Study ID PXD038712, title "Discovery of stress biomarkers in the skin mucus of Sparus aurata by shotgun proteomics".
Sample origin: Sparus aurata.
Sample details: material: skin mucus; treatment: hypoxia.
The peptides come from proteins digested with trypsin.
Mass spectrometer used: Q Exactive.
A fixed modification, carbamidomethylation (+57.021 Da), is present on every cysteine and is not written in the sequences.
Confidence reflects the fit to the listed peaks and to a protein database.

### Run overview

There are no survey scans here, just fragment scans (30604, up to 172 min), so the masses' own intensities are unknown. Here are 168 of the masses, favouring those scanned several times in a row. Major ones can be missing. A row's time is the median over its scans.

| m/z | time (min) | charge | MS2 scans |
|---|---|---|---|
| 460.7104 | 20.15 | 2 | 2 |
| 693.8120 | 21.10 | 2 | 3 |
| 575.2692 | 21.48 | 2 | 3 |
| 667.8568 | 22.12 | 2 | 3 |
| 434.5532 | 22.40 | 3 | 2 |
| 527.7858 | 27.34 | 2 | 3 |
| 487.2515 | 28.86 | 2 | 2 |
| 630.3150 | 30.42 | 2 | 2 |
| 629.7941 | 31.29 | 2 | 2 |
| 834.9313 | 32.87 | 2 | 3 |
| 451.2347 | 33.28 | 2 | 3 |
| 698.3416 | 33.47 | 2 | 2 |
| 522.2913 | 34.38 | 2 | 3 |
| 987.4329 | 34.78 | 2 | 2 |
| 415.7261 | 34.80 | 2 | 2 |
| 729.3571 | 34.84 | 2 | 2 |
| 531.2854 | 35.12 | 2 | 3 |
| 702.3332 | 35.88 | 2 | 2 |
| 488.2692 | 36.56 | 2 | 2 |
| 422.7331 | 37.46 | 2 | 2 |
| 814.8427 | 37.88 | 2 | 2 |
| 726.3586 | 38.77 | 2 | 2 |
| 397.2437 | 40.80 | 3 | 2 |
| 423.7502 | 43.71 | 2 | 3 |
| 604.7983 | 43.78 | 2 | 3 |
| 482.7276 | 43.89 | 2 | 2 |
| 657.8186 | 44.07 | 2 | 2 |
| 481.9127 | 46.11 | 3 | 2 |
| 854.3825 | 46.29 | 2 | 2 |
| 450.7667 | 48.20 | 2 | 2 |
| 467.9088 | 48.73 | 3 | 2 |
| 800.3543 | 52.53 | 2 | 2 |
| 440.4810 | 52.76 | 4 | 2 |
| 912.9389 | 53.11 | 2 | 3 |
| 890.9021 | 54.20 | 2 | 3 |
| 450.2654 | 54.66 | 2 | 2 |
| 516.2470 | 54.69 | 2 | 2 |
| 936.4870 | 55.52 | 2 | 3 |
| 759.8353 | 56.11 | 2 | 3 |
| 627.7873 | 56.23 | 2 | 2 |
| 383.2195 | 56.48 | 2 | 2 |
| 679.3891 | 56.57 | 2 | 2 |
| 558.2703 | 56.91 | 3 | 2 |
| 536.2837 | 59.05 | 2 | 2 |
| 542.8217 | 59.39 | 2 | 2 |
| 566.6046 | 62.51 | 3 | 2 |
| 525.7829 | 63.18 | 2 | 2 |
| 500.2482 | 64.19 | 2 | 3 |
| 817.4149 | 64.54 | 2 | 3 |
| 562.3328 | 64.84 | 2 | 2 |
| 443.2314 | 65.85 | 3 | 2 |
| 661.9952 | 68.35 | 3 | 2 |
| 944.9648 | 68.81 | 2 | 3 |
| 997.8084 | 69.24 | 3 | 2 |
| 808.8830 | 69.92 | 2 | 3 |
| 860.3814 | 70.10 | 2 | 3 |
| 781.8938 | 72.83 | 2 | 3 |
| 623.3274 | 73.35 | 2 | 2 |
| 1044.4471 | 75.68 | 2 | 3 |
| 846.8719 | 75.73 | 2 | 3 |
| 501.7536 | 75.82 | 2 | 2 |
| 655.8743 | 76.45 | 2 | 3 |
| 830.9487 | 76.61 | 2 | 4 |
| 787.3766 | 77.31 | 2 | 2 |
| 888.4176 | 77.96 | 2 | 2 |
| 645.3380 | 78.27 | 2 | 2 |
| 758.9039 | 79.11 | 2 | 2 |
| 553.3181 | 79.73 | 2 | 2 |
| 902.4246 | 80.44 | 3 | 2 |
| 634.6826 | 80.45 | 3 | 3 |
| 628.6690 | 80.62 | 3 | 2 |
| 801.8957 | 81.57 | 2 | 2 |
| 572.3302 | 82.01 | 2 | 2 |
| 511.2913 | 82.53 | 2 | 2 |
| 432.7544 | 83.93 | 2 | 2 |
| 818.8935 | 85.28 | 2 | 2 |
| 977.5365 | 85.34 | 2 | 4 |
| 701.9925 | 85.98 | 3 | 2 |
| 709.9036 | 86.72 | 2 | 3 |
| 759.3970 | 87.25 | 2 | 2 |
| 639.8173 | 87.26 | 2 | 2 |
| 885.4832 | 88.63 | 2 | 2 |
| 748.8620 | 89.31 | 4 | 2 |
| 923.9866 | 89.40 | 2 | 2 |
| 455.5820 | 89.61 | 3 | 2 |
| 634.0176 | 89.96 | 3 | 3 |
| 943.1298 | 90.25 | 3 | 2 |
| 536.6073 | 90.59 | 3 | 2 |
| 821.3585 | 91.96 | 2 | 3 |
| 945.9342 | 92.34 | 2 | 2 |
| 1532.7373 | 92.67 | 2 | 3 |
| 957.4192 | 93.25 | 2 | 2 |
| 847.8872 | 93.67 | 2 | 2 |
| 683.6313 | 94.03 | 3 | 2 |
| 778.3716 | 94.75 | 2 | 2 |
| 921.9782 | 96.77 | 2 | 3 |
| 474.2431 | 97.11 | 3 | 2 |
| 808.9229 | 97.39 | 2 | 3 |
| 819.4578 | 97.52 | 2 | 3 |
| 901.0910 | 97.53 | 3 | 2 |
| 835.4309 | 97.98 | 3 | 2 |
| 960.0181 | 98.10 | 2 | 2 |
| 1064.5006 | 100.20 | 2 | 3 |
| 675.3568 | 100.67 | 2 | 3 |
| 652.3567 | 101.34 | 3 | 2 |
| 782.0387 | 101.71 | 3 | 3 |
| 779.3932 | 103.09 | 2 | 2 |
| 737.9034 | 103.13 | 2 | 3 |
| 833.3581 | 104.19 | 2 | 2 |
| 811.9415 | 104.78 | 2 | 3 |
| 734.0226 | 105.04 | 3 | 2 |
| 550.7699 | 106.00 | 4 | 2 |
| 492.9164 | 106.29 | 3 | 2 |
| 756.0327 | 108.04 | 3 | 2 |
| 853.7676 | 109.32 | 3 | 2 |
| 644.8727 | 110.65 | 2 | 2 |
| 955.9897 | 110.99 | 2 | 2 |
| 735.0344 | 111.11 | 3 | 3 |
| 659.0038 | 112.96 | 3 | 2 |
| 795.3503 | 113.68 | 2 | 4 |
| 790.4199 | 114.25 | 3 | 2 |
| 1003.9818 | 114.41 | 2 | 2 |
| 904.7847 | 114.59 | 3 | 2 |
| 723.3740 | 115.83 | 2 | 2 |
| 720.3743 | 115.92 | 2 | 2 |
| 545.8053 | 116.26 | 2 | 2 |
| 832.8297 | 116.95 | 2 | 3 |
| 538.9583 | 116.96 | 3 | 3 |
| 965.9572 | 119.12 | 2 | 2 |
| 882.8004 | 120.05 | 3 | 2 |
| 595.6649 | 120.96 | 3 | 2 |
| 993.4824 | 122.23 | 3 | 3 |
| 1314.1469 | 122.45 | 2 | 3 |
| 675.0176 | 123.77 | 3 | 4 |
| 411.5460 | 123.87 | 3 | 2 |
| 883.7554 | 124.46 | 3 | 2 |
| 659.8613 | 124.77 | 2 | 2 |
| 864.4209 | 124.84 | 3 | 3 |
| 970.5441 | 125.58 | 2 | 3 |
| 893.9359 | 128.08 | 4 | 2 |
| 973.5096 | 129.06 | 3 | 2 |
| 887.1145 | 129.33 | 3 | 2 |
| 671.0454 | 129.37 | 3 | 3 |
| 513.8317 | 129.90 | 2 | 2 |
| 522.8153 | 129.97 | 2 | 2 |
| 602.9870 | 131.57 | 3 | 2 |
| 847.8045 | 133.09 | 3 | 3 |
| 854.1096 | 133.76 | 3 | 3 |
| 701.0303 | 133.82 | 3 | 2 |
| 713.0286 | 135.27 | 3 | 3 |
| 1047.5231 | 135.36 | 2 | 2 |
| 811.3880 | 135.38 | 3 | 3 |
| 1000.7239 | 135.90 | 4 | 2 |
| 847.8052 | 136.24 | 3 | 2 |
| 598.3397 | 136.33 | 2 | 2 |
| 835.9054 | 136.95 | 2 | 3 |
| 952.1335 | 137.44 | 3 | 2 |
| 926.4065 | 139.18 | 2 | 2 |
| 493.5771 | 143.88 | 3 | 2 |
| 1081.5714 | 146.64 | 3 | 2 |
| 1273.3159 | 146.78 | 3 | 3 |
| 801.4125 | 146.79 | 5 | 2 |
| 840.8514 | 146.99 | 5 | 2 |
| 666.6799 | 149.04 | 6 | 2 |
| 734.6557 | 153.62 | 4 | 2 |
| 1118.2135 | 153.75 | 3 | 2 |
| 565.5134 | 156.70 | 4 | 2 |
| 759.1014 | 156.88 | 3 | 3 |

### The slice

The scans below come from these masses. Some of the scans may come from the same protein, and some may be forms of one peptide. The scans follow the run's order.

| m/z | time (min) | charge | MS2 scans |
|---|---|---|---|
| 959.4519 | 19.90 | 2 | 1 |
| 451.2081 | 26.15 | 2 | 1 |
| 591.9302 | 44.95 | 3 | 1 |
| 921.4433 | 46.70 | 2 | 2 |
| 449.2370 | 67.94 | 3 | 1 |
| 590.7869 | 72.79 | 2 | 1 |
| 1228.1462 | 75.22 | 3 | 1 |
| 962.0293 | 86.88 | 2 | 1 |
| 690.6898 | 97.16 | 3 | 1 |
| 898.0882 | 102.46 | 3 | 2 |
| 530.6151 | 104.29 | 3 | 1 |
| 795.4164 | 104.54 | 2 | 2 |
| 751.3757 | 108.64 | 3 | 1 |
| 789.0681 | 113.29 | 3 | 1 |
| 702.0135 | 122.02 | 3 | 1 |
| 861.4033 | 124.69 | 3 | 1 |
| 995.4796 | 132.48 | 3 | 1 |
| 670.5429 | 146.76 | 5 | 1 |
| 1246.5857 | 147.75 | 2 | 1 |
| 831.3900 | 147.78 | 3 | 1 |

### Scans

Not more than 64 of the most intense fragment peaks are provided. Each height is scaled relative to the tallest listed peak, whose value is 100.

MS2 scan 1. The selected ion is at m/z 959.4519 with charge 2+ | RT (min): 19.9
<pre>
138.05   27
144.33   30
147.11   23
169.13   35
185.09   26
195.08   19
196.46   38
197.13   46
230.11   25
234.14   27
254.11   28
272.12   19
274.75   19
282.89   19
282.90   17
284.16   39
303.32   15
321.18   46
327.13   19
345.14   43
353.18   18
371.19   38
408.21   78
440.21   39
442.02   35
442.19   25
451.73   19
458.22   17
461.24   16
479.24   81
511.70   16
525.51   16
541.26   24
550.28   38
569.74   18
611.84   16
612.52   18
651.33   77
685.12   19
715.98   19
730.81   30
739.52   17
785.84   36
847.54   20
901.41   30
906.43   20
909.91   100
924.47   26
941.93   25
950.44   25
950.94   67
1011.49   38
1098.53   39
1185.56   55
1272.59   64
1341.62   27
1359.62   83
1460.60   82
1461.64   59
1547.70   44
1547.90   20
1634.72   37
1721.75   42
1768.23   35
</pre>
What each peak is: y1 = 147.11, a2 = 169.13, int. PS = 185.09, b2 = 197.13, int. AAS = 230.11, y2 = 234.14, int. PSS-H2O = 254.11, int. PSS = 272.12, b3 = 284.16, y3 = 321.18, b4-H2O = 353.18, b4 = 371.19, y4 = 408.21, b5-H2O = 440.21, b5 = 458.22, y5-H2O = 461.24, y5 = 479.24, b6-H2O = 541.26, y6 = 550.28, y7 = 651.33, y20^2+ = 909.91, y10 = 924.47, p-H2O^2+ = 950.44, p-NH3^2+ = 950.94, y11 = 1011.49, y12 = 1098.53, y13 = 1185.56, y14 = 1272.59, y15-H2O = 1341.62, y15 = 1359.62, y17 = 1547.70, y18 = 1634.72, y19 = 1721.75
Potential peptides:
#1 VPSSSTSSSSSSSVTAASSSK - secure, 99%
Protein: M-phase phosphoprotein 8 (MPHOSPH8, A0A671UFV0)

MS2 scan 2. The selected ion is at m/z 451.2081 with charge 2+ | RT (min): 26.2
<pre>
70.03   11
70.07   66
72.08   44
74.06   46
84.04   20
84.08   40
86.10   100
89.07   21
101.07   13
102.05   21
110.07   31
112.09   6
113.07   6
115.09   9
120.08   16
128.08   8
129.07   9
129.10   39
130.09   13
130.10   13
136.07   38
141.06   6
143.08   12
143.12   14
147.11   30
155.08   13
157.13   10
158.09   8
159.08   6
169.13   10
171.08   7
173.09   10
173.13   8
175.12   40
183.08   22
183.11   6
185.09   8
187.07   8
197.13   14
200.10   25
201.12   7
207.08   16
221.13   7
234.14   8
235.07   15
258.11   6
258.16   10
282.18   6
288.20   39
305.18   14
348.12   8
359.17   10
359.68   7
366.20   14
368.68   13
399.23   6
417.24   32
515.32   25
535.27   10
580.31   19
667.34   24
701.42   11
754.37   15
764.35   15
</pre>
What each peak is: immonium E-H2O = 84.04, immonium L/I = 86.10, immonium E = 102.05, immonium R-NH3 = 112.09, immonium Y = 136.07, y1-NH3 = 158.09, b2-CH4SO = 171.08, y1 = 175.12, a2 = 207.08, b2 = 235.07, b3-CH4SO = 258.11, y2 = 288.20, y6-H2O^2+ = 368.68, y3-H2O = 399.23, y3 = 417.24, y4 = 580.31, y5 = 667.34, y6 = 754.37
Potential peptides:
#1 M[+15.9949]SSYELR - secure, 99%
Protein: Calpain 9 (CAPN9, A0A671TLG5)

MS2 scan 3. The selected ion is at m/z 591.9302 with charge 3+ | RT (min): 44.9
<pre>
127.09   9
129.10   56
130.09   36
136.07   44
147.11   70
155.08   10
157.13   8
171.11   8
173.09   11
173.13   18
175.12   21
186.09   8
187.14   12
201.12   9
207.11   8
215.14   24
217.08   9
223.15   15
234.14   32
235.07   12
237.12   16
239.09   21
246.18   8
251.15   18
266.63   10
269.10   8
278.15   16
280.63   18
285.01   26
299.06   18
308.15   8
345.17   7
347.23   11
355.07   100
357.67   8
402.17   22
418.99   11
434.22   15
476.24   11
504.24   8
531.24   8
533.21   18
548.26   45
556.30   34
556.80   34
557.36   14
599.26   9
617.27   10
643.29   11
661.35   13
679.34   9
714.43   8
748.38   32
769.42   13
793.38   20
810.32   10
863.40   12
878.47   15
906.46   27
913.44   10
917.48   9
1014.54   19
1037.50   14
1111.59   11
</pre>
What each peak is: y1-H2O = 129.10, y1-NH3 = 130.09, immonium Y = 136.07, y1 = 147.11, y3-H2O^2+ = 173.09, y2 = 234.14, a2 = 237.12, y3-H2O = 345.17, b3 = 402.17, y4 = 434.22, y5-NH3 = 531.24, b4 = 533.21, y5 = 548.26, y6 = 661.35, y7 = 748.38, b6 = 810.32, y8 = 863.40
Potential peptides:
#1 TYHMYNTDSINAESK - secure, 99%
Protein: SLIT-ROBO Rho GTPase-activating protein 2 (SRGAP2C, A0A671UXZ9)

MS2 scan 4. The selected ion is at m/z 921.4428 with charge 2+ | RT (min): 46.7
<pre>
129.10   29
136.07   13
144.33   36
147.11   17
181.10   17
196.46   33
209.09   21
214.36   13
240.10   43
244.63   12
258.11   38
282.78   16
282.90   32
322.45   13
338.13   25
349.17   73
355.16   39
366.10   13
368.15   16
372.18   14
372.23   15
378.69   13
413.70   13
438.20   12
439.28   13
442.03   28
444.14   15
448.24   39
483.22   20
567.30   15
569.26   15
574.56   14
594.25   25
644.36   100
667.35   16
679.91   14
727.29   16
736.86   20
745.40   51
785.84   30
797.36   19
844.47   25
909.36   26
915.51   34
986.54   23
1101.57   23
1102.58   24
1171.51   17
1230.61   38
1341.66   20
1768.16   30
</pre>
What each peak is: y1-H2O = 129.10, y1 = 147.11, b2-H2O = 209.09, int. EQ-H2O = 240.10, int. EQ = 258.11, b3-H2O = 338.13, y3 = 349.17, int. PEQ = 355.16, y4 = 448.24, int. PEQQ = 483.22, b5-H2O = 594.25, y6 = 644.36, int. PEQQED = 727.29, y7 = 745.40, y8 = 844.47, b8-H2O = 909.36, y9 = 915.51, y10 = 986.54, y11 = 1101.57, y11 isotope = 1102.58, y12 = 1230.61
Potential peptides:
#1 EPEQQEDAAVTPVVSDK - secure, 99%
Protein: Rab11 family-interacting protein 1-like (rab11fip1a, A0A671U9P5)

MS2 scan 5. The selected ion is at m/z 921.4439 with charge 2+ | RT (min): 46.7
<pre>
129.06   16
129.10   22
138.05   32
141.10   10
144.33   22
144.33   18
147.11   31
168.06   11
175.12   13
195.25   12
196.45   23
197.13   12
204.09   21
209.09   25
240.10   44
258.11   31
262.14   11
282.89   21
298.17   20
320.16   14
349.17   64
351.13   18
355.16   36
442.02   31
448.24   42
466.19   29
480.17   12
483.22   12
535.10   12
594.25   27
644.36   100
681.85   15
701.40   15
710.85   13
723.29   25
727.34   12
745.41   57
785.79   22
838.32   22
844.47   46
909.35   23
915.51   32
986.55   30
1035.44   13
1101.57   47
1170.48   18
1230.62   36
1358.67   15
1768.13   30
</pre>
Same precursor as scan 4 and at about the same time. Shared peaks include scan 4's y4, y6, y7, y8, y9, y10, y11 and y12.
What each peak is: y1-H2O = 129.10, y1 = 147.11, int. PV = 197.13, b2-H2O = 209.09, int. EQ-H2O = 240.10, int. EQ = 258.11, y2 = 262.14, int. VTP = 298.17, y3 = 349.17, int. PEQ = 355.16, y4 = 448.24, b4-H2O = 466.19, int. PEQQ = 483.22, b5-H2O = 594.25, y6 = 644.36, b6-H2O = 723.29, y7 = 745.41, b7-H2O = 838.32, y8 = 844.47, b8-H2O = 909.35, y9 = 915.51, y10 = 986.55, y11 = 1101.57, y12 = 1230.62, y13 = 1358.67
Potential peptides:
#1 EPEQQEDAAVTPVVSDK - secure, 98%
Protein: Rab11 family-interacting protein 1-like (rab11fip1a, A0A671U9P5)

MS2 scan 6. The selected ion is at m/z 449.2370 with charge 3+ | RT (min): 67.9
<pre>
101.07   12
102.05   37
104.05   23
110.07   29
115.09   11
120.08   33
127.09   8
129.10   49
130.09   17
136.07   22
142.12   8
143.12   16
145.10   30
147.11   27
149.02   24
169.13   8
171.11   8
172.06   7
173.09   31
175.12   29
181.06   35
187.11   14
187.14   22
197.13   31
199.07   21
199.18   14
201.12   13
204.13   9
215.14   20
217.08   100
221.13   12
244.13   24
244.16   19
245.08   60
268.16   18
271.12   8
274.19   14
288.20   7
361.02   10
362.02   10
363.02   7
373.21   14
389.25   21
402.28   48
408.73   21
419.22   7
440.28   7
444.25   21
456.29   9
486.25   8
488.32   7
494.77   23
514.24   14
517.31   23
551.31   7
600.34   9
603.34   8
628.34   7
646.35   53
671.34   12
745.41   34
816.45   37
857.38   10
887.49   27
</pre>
What each peak is: immonium E = 102.05, y1-H2O = 129.10, y1-NH3 = 130.09, y1 = 147.11, a2 = 217.08, int. TAA = 244.13, b2 = 245.08, y6^2+ = 373.21, y3 = 402.28, y7^2+ = 408.73, y8^2+ = 444.25, y9^2+ = 494.77, y4 = 517.31, y10^2+ = 551.31, y5-H2O = 628.34, y5 = 646.35, y6 = 745.41, y7 = 816.45, y8 = 887.49
Potential peptides:
#1 DELTAAVEDVRK - secure, 99%
Protein: Catenin alpha-1 (ctnna1, A0A671TZE5)

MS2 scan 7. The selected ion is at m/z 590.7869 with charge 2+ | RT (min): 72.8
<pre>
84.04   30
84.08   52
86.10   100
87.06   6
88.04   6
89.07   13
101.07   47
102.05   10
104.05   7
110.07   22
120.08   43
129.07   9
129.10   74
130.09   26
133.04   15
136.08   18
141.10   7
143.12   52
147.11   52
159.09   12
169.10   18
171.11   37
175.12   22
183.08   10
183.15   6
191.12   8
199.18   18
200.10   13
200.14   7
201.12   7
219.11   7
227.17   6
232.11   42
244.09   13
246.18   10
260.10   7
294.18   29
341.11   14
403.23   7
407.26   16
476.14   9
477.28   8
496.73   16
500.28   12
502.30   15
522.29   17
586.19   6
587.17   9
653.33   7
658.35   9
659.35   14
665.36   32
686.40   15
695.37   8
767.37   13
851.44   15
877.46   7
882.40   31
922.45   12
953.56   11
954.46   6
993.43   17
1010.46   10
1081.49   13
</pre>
What each peak is: immonium Q-NH3 = 84.04, immonium K-NH3 = 84.08, immonium L/I = 86.10, immonium N = 87.06, immonium D = 88.04, immonium Q = 101.07, immonium M = 104.05, immonium F = 120.08, y1-H2O = 129.10, y1-NH3 = 130.09, a2 = 143.12, y1 = 147.11, b2 = 171.11, int. AQ = 200.10, int. QD = 244.09, y2 = 294.18, y3 = 407.26, int. DNMD = 476.14, y8-H2O^2+ = 496.73, y4 = 522.29, y5 = 653.33, y6 = 767.37, y7 = 882.40, y8-NH3 = 993.43, y8 = 1010.46, y9 = 1081.49
Potential peptides:
#1 VAQDNMDLFK - secure, 99%
Protein: Catenin alpha-1 (ctnna1, A0A671TZE5)

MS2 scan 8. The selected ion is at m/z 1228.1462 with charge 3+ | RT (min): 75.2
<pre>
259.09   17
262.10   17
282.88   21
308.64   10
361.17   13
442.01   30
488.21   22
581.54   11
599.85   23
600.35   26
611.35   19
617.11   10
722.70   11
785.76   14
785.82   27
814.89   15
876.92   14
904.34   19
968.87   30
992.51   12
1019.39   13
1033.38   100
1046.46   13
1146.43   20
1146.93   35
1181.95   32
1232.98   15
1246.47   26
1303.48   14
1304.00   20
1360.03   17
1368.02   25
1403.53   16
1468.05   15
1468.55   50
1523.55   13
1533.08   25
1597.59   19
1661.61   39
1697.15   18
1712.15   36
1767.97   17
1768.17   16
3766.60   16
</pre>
What each peak is: int. EE = 259.09, y2 = 262.10, y3 = 361.17, b4 = 488.21, b14^2+ = 904.34, b15^2+ = 968.87, b16^2+ = 1033.38, b18^2+ = 1146.43, b18^2+ isotope = 1146.93, b19^2+ = 1181.95, b20^2+ = 1246.47, y11-NH3 = 1303.48, b22^2+ = 1368.02, b23^2+ = 1403.53, b24^2+ = 1468.05, b27^2+ = 1661.61
Potential peptides:
#1 SREDEEEEEEERMEEEPEAENEAEEEEVEN - probable, 90%
Protein: DNA polymerase epsilon subunit 3 (pole3, A0A671X0M9)

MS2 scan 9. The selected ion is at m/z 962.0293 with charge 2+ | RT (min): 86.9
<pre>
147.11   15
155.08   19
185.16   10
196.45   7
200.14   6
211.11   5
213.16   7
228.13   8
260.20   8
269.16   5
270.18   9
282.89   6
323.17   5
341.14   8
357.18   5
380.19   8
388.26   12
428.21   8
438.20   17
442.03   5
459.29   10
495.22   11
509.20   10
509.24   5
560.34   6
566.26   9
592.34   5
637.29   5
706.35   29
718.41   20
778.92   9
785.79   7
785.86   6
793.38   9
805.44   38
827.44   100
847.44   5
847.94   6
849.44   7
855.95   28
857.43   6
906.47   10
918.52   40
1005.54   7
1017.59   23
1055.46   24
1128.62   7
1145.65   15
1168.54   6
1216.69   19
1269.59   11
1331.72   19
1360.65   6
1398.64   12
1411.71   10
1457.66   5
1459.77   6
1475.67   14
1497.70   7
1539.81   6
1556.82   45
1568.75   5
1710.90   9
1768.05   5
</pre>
What each peak is: y1 = 147.11, int. GP = 155.08, a2 = 185.16, b2 = 213.16, y2 = 260.20, b3 = 270.18, int. PPQ = 323.17, int. PQD = 341.14, int. GPPQ = 380.19, y3 = 388.26, int. PPQD = 438.20, y4 = 459.29, int. PPQDA = 509.24, y5 = 560.34, b6 = 592.34, int. PPQDAQ = 637.29, y7 = 718.41, y15^2+ = 778.92, y8 = 805.44, y16^2+ = 827.44, y17-NH3^2+ = 847.44, y17-NH3^2+ isotope = 847.94, y17^2+ = 855.95, b9 = 906.47, y9 = 918.52, b10 = 1005.54, y10 = 1017.59, y11-NH3 = 1128.62, y11 = 1145.65, y12 = 1216.69, y13 = 1331.72, y14 = 1459.77, y15-NH3 = 1539.81, y15 = 1556.82, y17 = 1710.90
Potential peptides:
#1 IVGPPQDAQVISGTTAQLK - secure, 99%
Protein: Neural cell adhesion molecule L1-like protein (LOC115585484, A0A671VY04)
Probable co-eluting peptide: NLEAVETLGSTSTICSDK, charge 2, m/z 962.96; its peaks: b2 = 228.13, b3 = 357.18, b4 = 428.21, y4 = 509.20, y10 = 1055.46, y11 = 1168.54, y12 = 1269.59, y13 = 1398.64, y14 = 1497.70, y15 = 1568.75

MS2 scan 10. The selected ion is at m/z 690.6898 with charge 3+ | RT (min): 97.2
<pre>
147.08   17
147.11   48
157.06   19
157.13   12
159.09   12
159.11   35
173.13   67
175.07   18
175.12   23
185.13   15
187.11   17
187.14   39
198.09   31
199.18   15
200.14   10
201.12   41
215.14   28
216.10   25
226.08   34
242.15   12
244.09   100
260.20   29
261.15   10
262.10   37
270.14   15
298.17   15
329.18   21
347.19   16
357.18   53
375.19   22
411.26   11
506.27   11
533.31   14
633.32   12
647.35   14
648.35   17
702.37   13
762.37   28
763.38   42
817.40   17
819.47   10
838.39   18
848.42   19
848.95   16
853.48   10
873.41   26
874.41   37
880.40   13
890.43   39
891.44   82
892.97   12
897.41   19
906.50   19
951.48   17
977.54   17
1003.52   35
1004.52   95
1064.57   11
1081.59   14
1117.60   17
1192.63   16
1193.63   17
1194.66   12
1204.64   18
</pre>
What each peak is: y1 = 147.11, b3-H2O = 198.09, b3 = 216.10, y2 = 261.15, y16^2+ = 848.95, y10-NH3 = 1117.60
Potential peptides:
#1 GSAASPTGAHVADIYLANLNK - uncertain, 60%
Protein: SLIT-ROBO Rho GTPase-activating protein 2 (SRGAP2C, A0A671UXZ9), if the peptide is right

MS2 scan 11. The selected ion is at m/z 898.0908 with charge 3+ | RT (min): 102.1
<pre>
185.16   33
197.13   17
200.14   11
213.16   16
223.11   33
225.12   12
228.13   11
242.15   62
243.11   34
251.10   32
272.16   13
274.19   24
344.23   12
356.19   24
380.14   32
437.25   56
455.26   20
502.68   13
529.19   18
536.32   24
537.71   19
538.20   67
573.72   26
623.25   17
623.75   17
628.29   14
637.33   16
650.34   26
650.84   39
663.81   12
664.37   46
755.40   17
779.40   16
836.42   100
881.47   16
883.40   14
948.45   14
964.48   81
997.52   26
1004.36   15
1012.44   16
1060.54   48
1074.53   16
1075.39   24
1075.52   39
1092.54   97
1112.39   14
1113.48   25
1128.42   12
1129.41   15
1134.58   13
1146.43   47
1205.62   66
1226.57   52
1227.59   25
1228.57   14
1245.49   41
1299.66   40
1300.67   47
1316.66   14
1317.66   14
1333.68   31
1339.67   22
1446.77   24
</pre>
What each peak is: int. AAV = 242.15, int. GNA = 243.11, y2 = 274.19, int. NAAV = 356.19, y3 = 437.25, y4 = 536.32, y5 = 664.37, y6 = 779.40, y7 = 836.42, y8 = 964.48, y9-H2O = 1074.53, y9-NH3 = 1075.52, y9 = 1092.54, y10 = 1205.62, y11-NH3 = 1316.66, y11-NH3 isotope = 1317.66, y11 = 1333.68, y12 = 1446.77
Potential peptides:
#1 SGCDGADNGGNAAVLQLQQGDQVYVR - probable, 90%
Protein: a variant or close relative of Complement C1q-like protein 4 (LOC115589661, A0A671VX03)

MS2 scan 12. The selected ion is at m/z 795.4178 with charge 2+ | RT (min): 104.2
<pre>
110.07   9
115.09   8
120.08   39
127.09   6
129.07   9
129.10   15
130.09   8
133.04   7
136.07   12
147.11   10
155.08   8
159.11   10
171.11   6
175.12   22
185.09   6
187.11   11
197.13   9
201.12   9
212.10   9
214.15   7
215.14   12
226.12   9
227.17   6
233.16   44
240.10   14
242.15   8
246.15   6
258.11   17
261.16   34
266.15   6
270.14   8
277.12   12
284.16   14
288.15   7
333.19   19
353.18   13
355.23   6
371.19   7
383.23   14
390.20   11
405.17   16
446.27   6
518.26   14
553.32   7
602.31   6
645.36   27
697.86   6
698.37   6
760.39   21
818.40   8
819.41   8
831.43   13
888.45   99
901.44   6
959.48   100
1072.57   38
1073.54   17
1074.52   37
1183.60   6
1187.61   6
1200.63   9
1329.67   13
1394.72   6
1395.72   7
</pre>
What each peak is: immonium F = 120.08, int. AG = 129.07, y1 = 175.12, int. IS = 201.12, int. QL-CO = 214.15, a2 = 233.16, int. EQ-H2O = 240.10, int. QL = 242.15, y2 = 246.15, int. EQ = 258.11, b2 = 261.16, int. FE = 277.12, y3 = 333.19, int. EQL-H2O = 353.18, int. EQL = 371.19, b3 = 390.20, int. FEQ = 405.17, y4 = 446.27, b4 = 518.26, y6 = 645.36, y7 = 760.39, y8 = 831.43, y9 = 888.45, y10 = 959.48, y11 = 1072.57, y12-NH3 = 1183.60, y12 = 1200.63, y13 = 1329.67
Potential peptides:
#1 LFEQLAGADQAISAR - secure, 99%
Protein: Calpain 9 (CAPN9, A0A671TLG5)

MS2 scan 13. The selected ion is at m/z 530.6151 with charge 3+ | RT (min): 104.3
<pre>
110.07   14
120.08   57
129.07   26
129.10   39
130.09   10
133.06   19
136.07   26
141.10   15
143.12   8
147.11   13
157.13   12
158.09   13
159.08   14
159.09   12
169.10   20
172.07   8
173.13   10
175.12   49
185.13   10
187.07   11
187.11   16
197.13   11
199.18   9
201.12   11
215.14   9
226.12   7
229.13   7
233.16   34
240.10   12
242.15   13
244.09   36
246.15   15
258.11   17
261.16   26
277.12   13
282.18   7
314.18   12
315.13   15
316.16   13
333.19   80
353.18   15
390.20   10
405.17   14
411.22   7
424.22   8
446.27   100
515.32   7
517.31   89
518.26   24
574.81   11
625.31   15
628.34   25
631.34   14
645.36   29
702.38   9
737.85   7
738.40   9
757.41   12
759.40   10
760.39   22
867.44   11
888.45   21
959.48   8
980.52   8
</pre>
Same neutral mass as scan 12, at another charge and at about the same time. Shared peaks include that scan's y1, y2, y3, y4, y6, y7, y9 and y10.
What each peak is: immonium F = 120.08, int. AG = 129.07, int. LA-CO = 157.13, y1-NH3 = 158.09, int. SA = 159.08, int. IS-CO = 173.13, y1 = 175.12, int. LA = 185.13, int. AD = 187.07, int. IS = 201.12, y2-NH3 = 229.13, a2 = 233.16, int. EQ-H2O = 240.10, int. QL = 242.15, int. DQ = 244.09, y2 = 246.15, int. EQ = 258.11, b2 = 261.16, int. FE = 277.12, y6-H2O^2+ = 314.18, int. ADQ = 315.13, y3-NH3 = 316.16, y3 = 333.19, b3 = 390.20, int. FEQ = 405.17, y4 = 446.27, y5 = 517.31, b4 = 518.26, y6-NH3 = 628.34, b5 = 631.34, y6 = 645.36, b6 = 702.38, b7 = 759.40, y7 = 760.39, y9 = 888.45, y10 = 959.48
Potential peptides:
#1 LFEQLAGADQAISAR - secure, 99%
Protein: Calpain 9 (CAPN9, A0A671TLG5)

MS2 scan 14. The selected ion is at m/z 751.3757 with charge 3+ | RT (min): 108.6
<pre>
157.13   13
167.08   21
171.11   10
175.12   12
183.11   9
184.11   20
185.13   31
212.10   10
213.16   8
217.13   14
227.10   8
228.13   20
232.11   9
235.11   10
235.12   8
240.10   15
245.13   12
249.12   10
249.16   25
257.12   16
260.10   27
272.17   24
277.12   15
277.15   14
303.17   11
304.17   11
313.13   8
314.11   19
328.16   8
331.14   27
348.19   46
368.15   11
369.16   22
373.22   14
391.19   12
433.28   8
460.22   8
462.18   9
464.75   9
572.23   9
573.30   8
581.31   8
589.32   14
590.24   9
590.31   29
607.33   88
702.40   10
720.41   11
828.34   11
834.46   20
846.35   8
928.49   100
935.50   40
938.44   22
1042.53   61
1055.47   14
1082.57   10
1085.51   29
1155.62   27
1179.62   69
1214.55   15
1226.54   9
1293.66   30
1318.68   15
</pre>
What each peak is: y1 = 175.12, int. NP-CO = 184.11, int. NP = 212.10, int. PF-CO = 217.13, int. IN = 228.13, a2 = 232.11, int. PH = 235.12, int. PF = 245.13, int. FT = 249.12, int. QQ = 257.12, b2 = 260.10, y2 = 272.17, y5^2+ = 304.17, b3-H2O = 313.13, b3-NH3 = 314.11, b3 = 331.14, y3 = 373.22, int. NPFT = 460.22, b4 = 462.18, b5-H2O = 572.23, int. PFTNL = 573.30, y10-H2O^2+ = 581.31, y5-H2O = 589.32, b5 = 590.24, y10^2+ = 590.31, y5 = 607.33, y6-H2O = 702.40, y6 = 720.41, b7-H2O = 828.34, y7 = 834.46, b7 = 846.35, y8 = 935.50, b9-H2O = 1055.47, y9 = 1082.57, y10 = 1179.62, y11 = 1293.66
Potential peptides:
#1 QMAMQQQINPFTNLPHTPR - secure, 99%
Protein: ATP-dependent RNA helicase DHX15 (DHX15, A0A671WD52)
Probable co-eluting peptide: IAYINPELALEEK, charge 2, m/z 751.91; its peaks: b2 = 185.13, b3 = 348.19, y8 = 928.49, y9 = 1042.53, y10 = 1155.62, y11 = 1318.68

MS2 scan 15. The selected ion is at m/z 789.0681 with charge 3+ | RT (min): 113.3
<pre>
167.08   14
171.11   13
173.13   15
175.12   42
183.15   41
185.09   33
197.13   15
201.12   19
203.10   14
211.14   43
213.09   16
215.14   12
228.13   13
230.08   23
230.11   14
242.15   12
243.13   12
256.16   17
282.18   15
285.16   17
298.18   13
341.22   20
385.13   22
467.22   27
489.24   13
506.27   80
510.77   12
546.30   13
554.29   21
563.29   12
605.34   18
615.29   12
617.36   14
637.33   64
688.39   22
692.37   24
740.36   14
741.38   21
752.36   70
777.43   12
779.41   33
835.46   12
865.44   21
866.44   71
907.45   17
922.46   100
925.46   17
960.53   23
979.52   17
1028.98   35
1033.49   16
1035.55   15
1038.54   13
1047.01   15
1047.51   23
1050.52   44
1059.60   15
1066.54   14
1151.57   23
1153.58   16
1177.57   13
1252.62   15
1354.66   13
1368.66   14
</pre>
What each peak is: b2-H2O = 167.08, y1 = 175.12, b2 = 185.09, b3 = 298.18, y4-NH3 = 489.24, y4 = 506.27, y5 = 605.34, y6 = 692.37, b8 = 741.38, y7 = 779.41, y8 = 866.44, b10-H2O = 907.45, b10 = 925.46, y9 = 979.52, b11 = 1038.54, y10 = 1066.54, y11 = 1153.58, b15-H2O = 1368.66
Potential peptides:
#1 SPLPSATSPSLSSSSLSSSVPSFR - secure, 99%
Protein: SLIT-ROBO Rho GTPase-activating protein 2 (SRGAP2C, A0A671UXZ9)

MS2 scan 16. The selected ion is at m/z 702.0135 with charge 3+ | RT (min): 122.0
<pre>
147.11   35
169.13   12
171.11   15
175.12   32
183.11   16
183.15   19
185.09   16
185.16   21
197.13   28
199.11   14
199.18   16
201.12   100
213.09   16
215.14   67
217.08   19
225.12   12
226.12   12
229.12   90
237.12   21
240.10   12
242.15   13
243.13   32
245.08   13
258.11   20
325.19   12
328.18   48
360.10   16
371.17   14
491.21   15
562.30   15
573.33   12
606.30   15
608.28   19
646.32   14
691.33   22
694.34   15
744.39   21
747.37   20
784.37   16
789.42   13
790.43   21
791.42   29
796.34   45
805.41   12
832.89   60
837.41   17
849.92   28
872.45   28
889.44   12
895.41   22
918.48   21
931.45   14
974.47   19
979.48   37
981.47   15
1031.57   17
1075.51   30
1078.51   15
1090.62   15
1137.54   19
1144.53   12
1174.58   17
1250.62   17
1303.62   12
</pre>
What each peak is: y1 = 147.11, a2 = 215.14, b2-H2O = 225.12, b2 = 243.13, int. PDVHL = 562.30, y6 = 608.28, int. PDVHLE = 691.33, y13^2+ = 694.34, y8 = 796.34, y16^2+ = 849.92, y9 = 895.41, y17^2+ = 931.45, b9-H2O = 1078.51, y11 = 1137.54, y12 = 1250.62
Potential peptides:
#1 ELYPDVHLEIVGMSTTGDK - secure, 99%
Protein: Porphobilinogen deaminase (HMBS, A0A671UJS0)
Probable co-eluting peptide: GWSLSPDGYYSFTSQQQR, charge 3, m/z 702.99; its peaks: y1 = 175.12, y5 = 646.32, y6 = 747.37, y8 = 981.47, y9 = 1144.53

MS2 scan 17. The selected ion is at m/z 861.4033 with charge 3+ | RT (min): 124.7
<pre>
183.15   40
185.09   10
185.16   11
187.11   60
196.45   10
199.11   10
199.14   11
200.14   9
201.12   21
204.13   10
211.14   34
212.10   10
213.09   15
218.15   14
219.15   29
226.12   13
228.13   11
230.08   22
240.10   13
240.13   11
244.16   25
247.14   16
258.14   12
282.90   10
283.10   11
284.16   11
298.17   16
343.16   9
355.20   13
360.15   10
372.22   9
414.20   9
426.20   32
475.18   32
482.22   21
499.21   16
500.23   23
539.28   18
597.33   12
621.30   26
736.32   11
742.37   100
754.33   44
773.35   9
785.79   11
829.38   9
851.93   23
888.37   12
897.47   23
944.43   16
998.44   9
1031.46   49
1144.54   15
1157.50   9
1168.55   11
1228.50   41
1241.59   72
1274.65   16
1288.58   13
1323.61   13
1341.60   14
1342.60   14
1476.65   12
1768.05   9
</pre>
What each peak is: a2 = 185.09, b2 = 213.09, y2 = 244.16, int. PLS = 298.17, y3-NH3 = 355.20, int. PFD = 360.15, y3 = 372.22, int. PTTN = 414.20, int. PFDD = 475.18, int. PSADQ = 499.21, int. PLSSD = 500.23, y12^2+ = 621.30, b7-H2O = 736.32, y7 = 742.37, b7 = 754.33, y9 = 944.43, b9 = 998.44, y10 = 1031.46, y11 = 1144.54, b11 = 1228.50, y12 = 1241.59, b12 = 1341.60, b12 isotope = 1342.60
Potential peptides:
#1 DPQPTTNPFDDIPLSSDPSADQPK - probable, 90%
Protein: Rab11 family-interacting protein 1-like (rab11fip1a, A0A671U9P5)

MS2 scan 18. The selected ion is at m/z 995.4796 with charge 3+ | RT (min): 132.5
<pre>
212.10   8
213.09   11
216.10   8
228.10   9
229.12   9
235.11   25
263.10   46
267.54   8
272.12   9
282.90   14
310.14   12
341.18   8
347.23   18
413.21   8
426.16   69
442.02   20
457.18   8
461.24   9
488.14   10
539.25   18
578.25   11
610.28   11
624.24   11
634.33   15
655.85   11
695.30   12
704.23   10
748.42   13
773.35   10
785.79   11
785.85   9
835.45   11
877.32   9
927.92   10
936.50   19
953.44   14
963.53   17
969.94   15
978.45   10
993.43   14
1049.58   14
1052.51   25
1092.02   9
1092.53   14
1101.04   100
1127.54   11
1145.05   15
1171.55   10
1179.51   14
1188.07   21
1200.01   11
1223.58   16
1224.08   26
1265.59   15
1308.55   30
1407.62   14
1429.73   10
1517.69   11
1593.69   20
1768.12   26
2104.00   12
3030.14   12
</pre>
What each peak is: int. PD = 213.09, int. GSA = 216.10, int. LD = 229.12, a2 = 235.11, b2 = 263.10, int. SSP = 272.12, int. PPD = 310.14, y3 = 347.23, b3 = 426.16, b4 = 539.25, b5 = 610.28, y8 = 748.42, y9 = 835.45, y10 = 936.50, b9 = 978.45, y11 = 1049.58, y20^2+ = 1052.51, y21-NH3^2+ = 1092.53, y21^2+ = 1101.04, y23^2+ = 1188.07, y24^2+ = 1223.58, y24^2+ isotope = 1224.08, y14 = 1429.73, y20 = 2104.00
Potential peptides:
#1 DFYLASSPPDSFLDDQHLTSSGSAVTVK - probable, 90%
Protein: 5'-AMP-activated protein kinase catalytic subunit alpha-1 (PRKAA1, A0A671W2A7)

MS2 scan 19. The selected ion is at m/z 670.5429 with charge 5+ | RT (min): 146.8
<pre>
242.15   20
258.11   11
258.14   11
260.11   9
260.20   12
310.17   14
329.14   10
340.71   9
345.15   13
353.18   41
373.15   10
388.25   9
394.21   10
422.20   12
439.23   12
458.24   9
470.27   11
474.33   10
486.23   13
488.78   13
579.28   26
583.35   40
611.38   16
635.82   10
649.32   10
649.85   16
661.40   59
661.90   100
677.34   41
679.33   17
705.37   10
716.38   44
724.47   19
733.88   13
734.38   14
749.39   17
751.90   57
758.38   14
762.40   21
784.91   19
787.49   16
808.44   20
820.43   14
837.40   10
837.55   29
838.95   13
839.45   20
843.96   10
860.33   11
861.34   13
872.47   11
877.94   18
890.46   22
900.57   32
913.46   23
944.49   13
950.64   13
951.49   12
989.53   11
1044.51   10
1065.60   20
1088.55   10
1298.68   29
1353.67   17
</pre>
What each peak is: b2 = 242.15, y2 = 310.17, b10^2+ = 579.28, b11^2+ = 635.82, y12^2+ = 677.34, b12^2+ = 679.33, y13^2+ = 733.88, y13^2+ isotope = 734.38, y15^2+ = 838.95, y15^2+ isotope = 839.45, y12 = 1353.67
Potential peptides:
#1 IQGHLPHQMDISWEPLLPIEHNGPGLEYK - probable, 90%
Protein: Neural cell adhesion molecule L1-like protein (LOC115585484, A0A671VY04)

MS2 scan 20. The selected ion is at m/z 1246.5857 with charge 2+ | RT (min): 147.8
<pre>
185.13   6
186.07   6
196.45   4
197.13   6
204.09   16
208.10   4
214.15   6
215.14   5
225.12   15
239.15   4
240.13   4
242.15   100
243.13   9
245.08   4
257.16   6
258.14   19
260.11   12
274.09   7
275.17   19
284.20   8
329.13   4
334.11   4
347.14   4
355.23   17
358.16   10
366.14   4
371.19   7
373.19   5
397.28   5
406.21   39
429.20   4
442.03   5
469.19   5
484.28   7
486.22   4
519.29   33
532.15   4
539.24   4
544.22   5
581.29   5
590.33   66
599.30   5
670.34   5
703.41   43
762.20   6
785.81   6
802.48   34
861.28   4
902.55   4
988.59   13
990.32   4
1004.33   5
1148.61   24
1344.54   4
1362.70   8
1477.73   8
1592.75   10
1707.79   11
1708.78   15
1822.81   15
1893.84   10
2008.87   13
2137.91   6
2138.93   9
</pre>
What each peak is: int. IA = 185.13, a2 = 214.15, int. LE-CO = 215.14, b2-NH3 = 225.12, b2 = 242.15, int. LE = 243.13, int. ED = 245.08, y2-H2O = 257.16, y2-NH3 = 258.14, int. VC = 260.11, y2 = 275.17, int. VIA = 284.20, int. VCS-H2O = 329.13, int. VCS = 347.14, b3 = 355.23, int. LED = 358.16, int. QLE = 371.19, int. LMQ = 373.19, int. VIAL = 397.28, y3 = 406.21, int. LEDA = 429.20, b4 = 484.28, int. QLED = 486.22, y4 = 519.29, b5-H2O = 581.29, y5 = 590.33, b5 = 599.30, b6 = 670.34, y6 = 703.41, y7 = 802.48, y9 = 988.59, y10 = 1148.61, b12 = 1344.54, y12 = 1362.70, y13 = 1477.73, y14 = 1592.75, y15 = 1707.79, y16 = 1822.81, y17 = 1893.84, y18 = 2008.87, y19 = 2137.91
Potential peptides:
#1 LQLEDADDDDDVCSVVIALMQK - secure, 99%
Protein: Calpain 9 (CAPN9, A0A671TLG5)

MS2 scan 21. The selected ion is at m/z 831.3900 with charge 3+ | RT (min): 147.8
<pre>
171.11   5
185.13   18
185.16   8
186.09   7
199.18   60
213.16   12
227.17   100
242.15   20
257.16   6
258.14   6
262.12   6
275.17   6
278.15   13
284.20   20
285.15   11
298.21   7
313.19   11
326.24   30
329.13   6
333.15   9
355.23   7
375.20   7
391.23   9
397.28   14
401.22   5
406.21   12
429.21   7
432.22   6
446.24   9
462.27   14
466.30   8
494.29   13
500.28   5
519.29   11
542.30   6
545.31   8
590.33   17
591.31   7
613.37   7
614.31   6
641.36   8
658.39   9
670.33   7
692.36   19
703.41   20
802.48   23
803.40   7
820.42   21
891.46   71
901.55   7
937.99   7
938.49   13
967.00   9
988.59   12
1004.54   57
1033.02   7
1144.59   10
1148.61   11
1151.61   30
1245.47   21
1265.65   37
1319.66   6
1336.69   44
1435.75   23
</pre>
Same neutral mass as scan 20, at another charge and at about the same time. The peaks in common include that scan's y2, y3, y4, y5, y6, y7, y9 and y10.
What each peak is: b2 = 242.15, y2-H2O = 257.16, y2-NH3 = 258.14, y2 = 275.17, b3 = 355.23, y3 = 406.21, y4 = 519.29, y5 = 590.33, y6 = 703.41, y7 = 802.48, y8 = 901.55, y9 = 988.59, y10 = 1148.61, b11 = 1245.47
Potential peptides:
#1 LQLEDADDDDDVCSVVIALMQK - secure, 99%
Protein: Calpain 9 (CAPN9, A0A671TLG5)

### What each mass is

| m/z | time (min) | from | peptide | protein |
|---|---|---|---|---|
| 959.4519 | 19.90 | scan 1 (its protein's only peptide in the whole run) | VPSSSTSSSSSSSVTAASSSK | MPHOSPH8 (rests on one peptide) |
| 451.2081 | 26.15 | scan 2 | M[+15.9949]SSYELR | CAPN9 |
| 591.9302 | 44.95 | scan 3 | TYHMYNTDSINAESK | SRGAP2C |
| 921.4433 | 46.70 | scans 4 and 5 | EPEQQEDAAVTPVVSDK | rab11fip1a |
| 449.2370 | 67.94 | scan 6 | DELTAAVEDVRK | ctnna1 |
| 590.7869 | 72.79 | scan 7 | VAQDNMDLFK | ctnna1 |
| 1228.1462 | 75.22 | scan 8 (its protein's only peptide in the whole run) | SREDEEEEEEERMEEEPEAENEAEEEEVEN | pole3 (rests on one peptide) |
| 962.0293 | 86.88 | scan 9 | IVGPPQDAQVISGTTAQLK | Neural cell adhesion molecule L1-like protein (A0A671VY04) |
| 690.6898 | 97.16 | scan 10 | GSAASPTGAHVADIYLANLNK (uncertain) | SRGAP2C, if the peptide is right |
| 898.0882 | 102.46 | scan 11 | SGCDGADNGGNAAVLQLQQGDQVYVR | a variant or close relative of Complement C1q-like protein 4 (A0A671VX03) |
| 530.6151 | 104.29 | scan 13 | LFEQLAGADQAISAR | CAPN9 |
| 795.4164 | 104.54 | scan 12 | LFEQLAGADQAISAR | CAPN9 |
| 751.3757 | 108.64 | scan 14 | QMAMQQQINPFTNLPHTPR | DHX15 |
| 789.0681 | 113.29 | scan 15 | SPLPSATSPSLSSSSLSSSVPSFR | SRGAP2C |
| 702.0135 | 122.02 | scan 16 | ELYPDVHLEIVGMSTTGDK | HMBS |
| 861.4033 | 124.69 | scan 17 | DPQPTTNPFDDIPLSSDPSADQPK | rab11fip1a |
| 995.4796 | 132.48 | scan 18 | DFYLASSPPDSFLDDQHLTSSGSAVTVK | PRKAA1 |
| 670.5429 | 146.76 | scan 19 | IQGHLPHQMDISWEPLLPIEHNGPGLEYK | Neural cell adhesion molecule L1-like protein (A0A671VY04) |
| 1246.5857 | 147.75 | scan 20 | LQLEDADDDDDVCSVVIALMQK | CAPN9 |
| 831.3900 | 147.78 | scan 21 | LQLEDADDDDDVCSVVIALMQK | CAPN9 |

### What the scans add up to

- Scans 2, 12, 13, 20 and 21: 3 peptides of Calpain 9 (CAPN9, A0A671TLG5). These scans cover residues 377-398, 521-535 and 606-612 of its 685 residues.
- Scans 3 and 15: 2 peptides of SLIT-ROBO Rho GTPase-activating protein 2 (SRGAP2C, A0A671UXZ9). These scans cover residues 166-180 and 1049-1072 of its 1139 residues. Scan 10 may belong here too.
- Scans 4, 5 and 17: 2 peptides of Rab11 family-interacting protein 1-like (rab11fip1a, A0A671U9P5). These scans cover residues 498-521 and 863-879 of its 1234 residues.
- Scans 6 and 7: 2 peptides of Catenin alpha-1 (ctnna1, A0A671TZE5). These scans cover residues 156-167 and 547-556 of its 975 residues.
- Scans 9 and 19: 2 peptides of Neural cell adhesion molecule L1-like protein (LOC115585484, A0A671VY04). These scans cover residues 521-539 and 725-753 of its 1286 residues.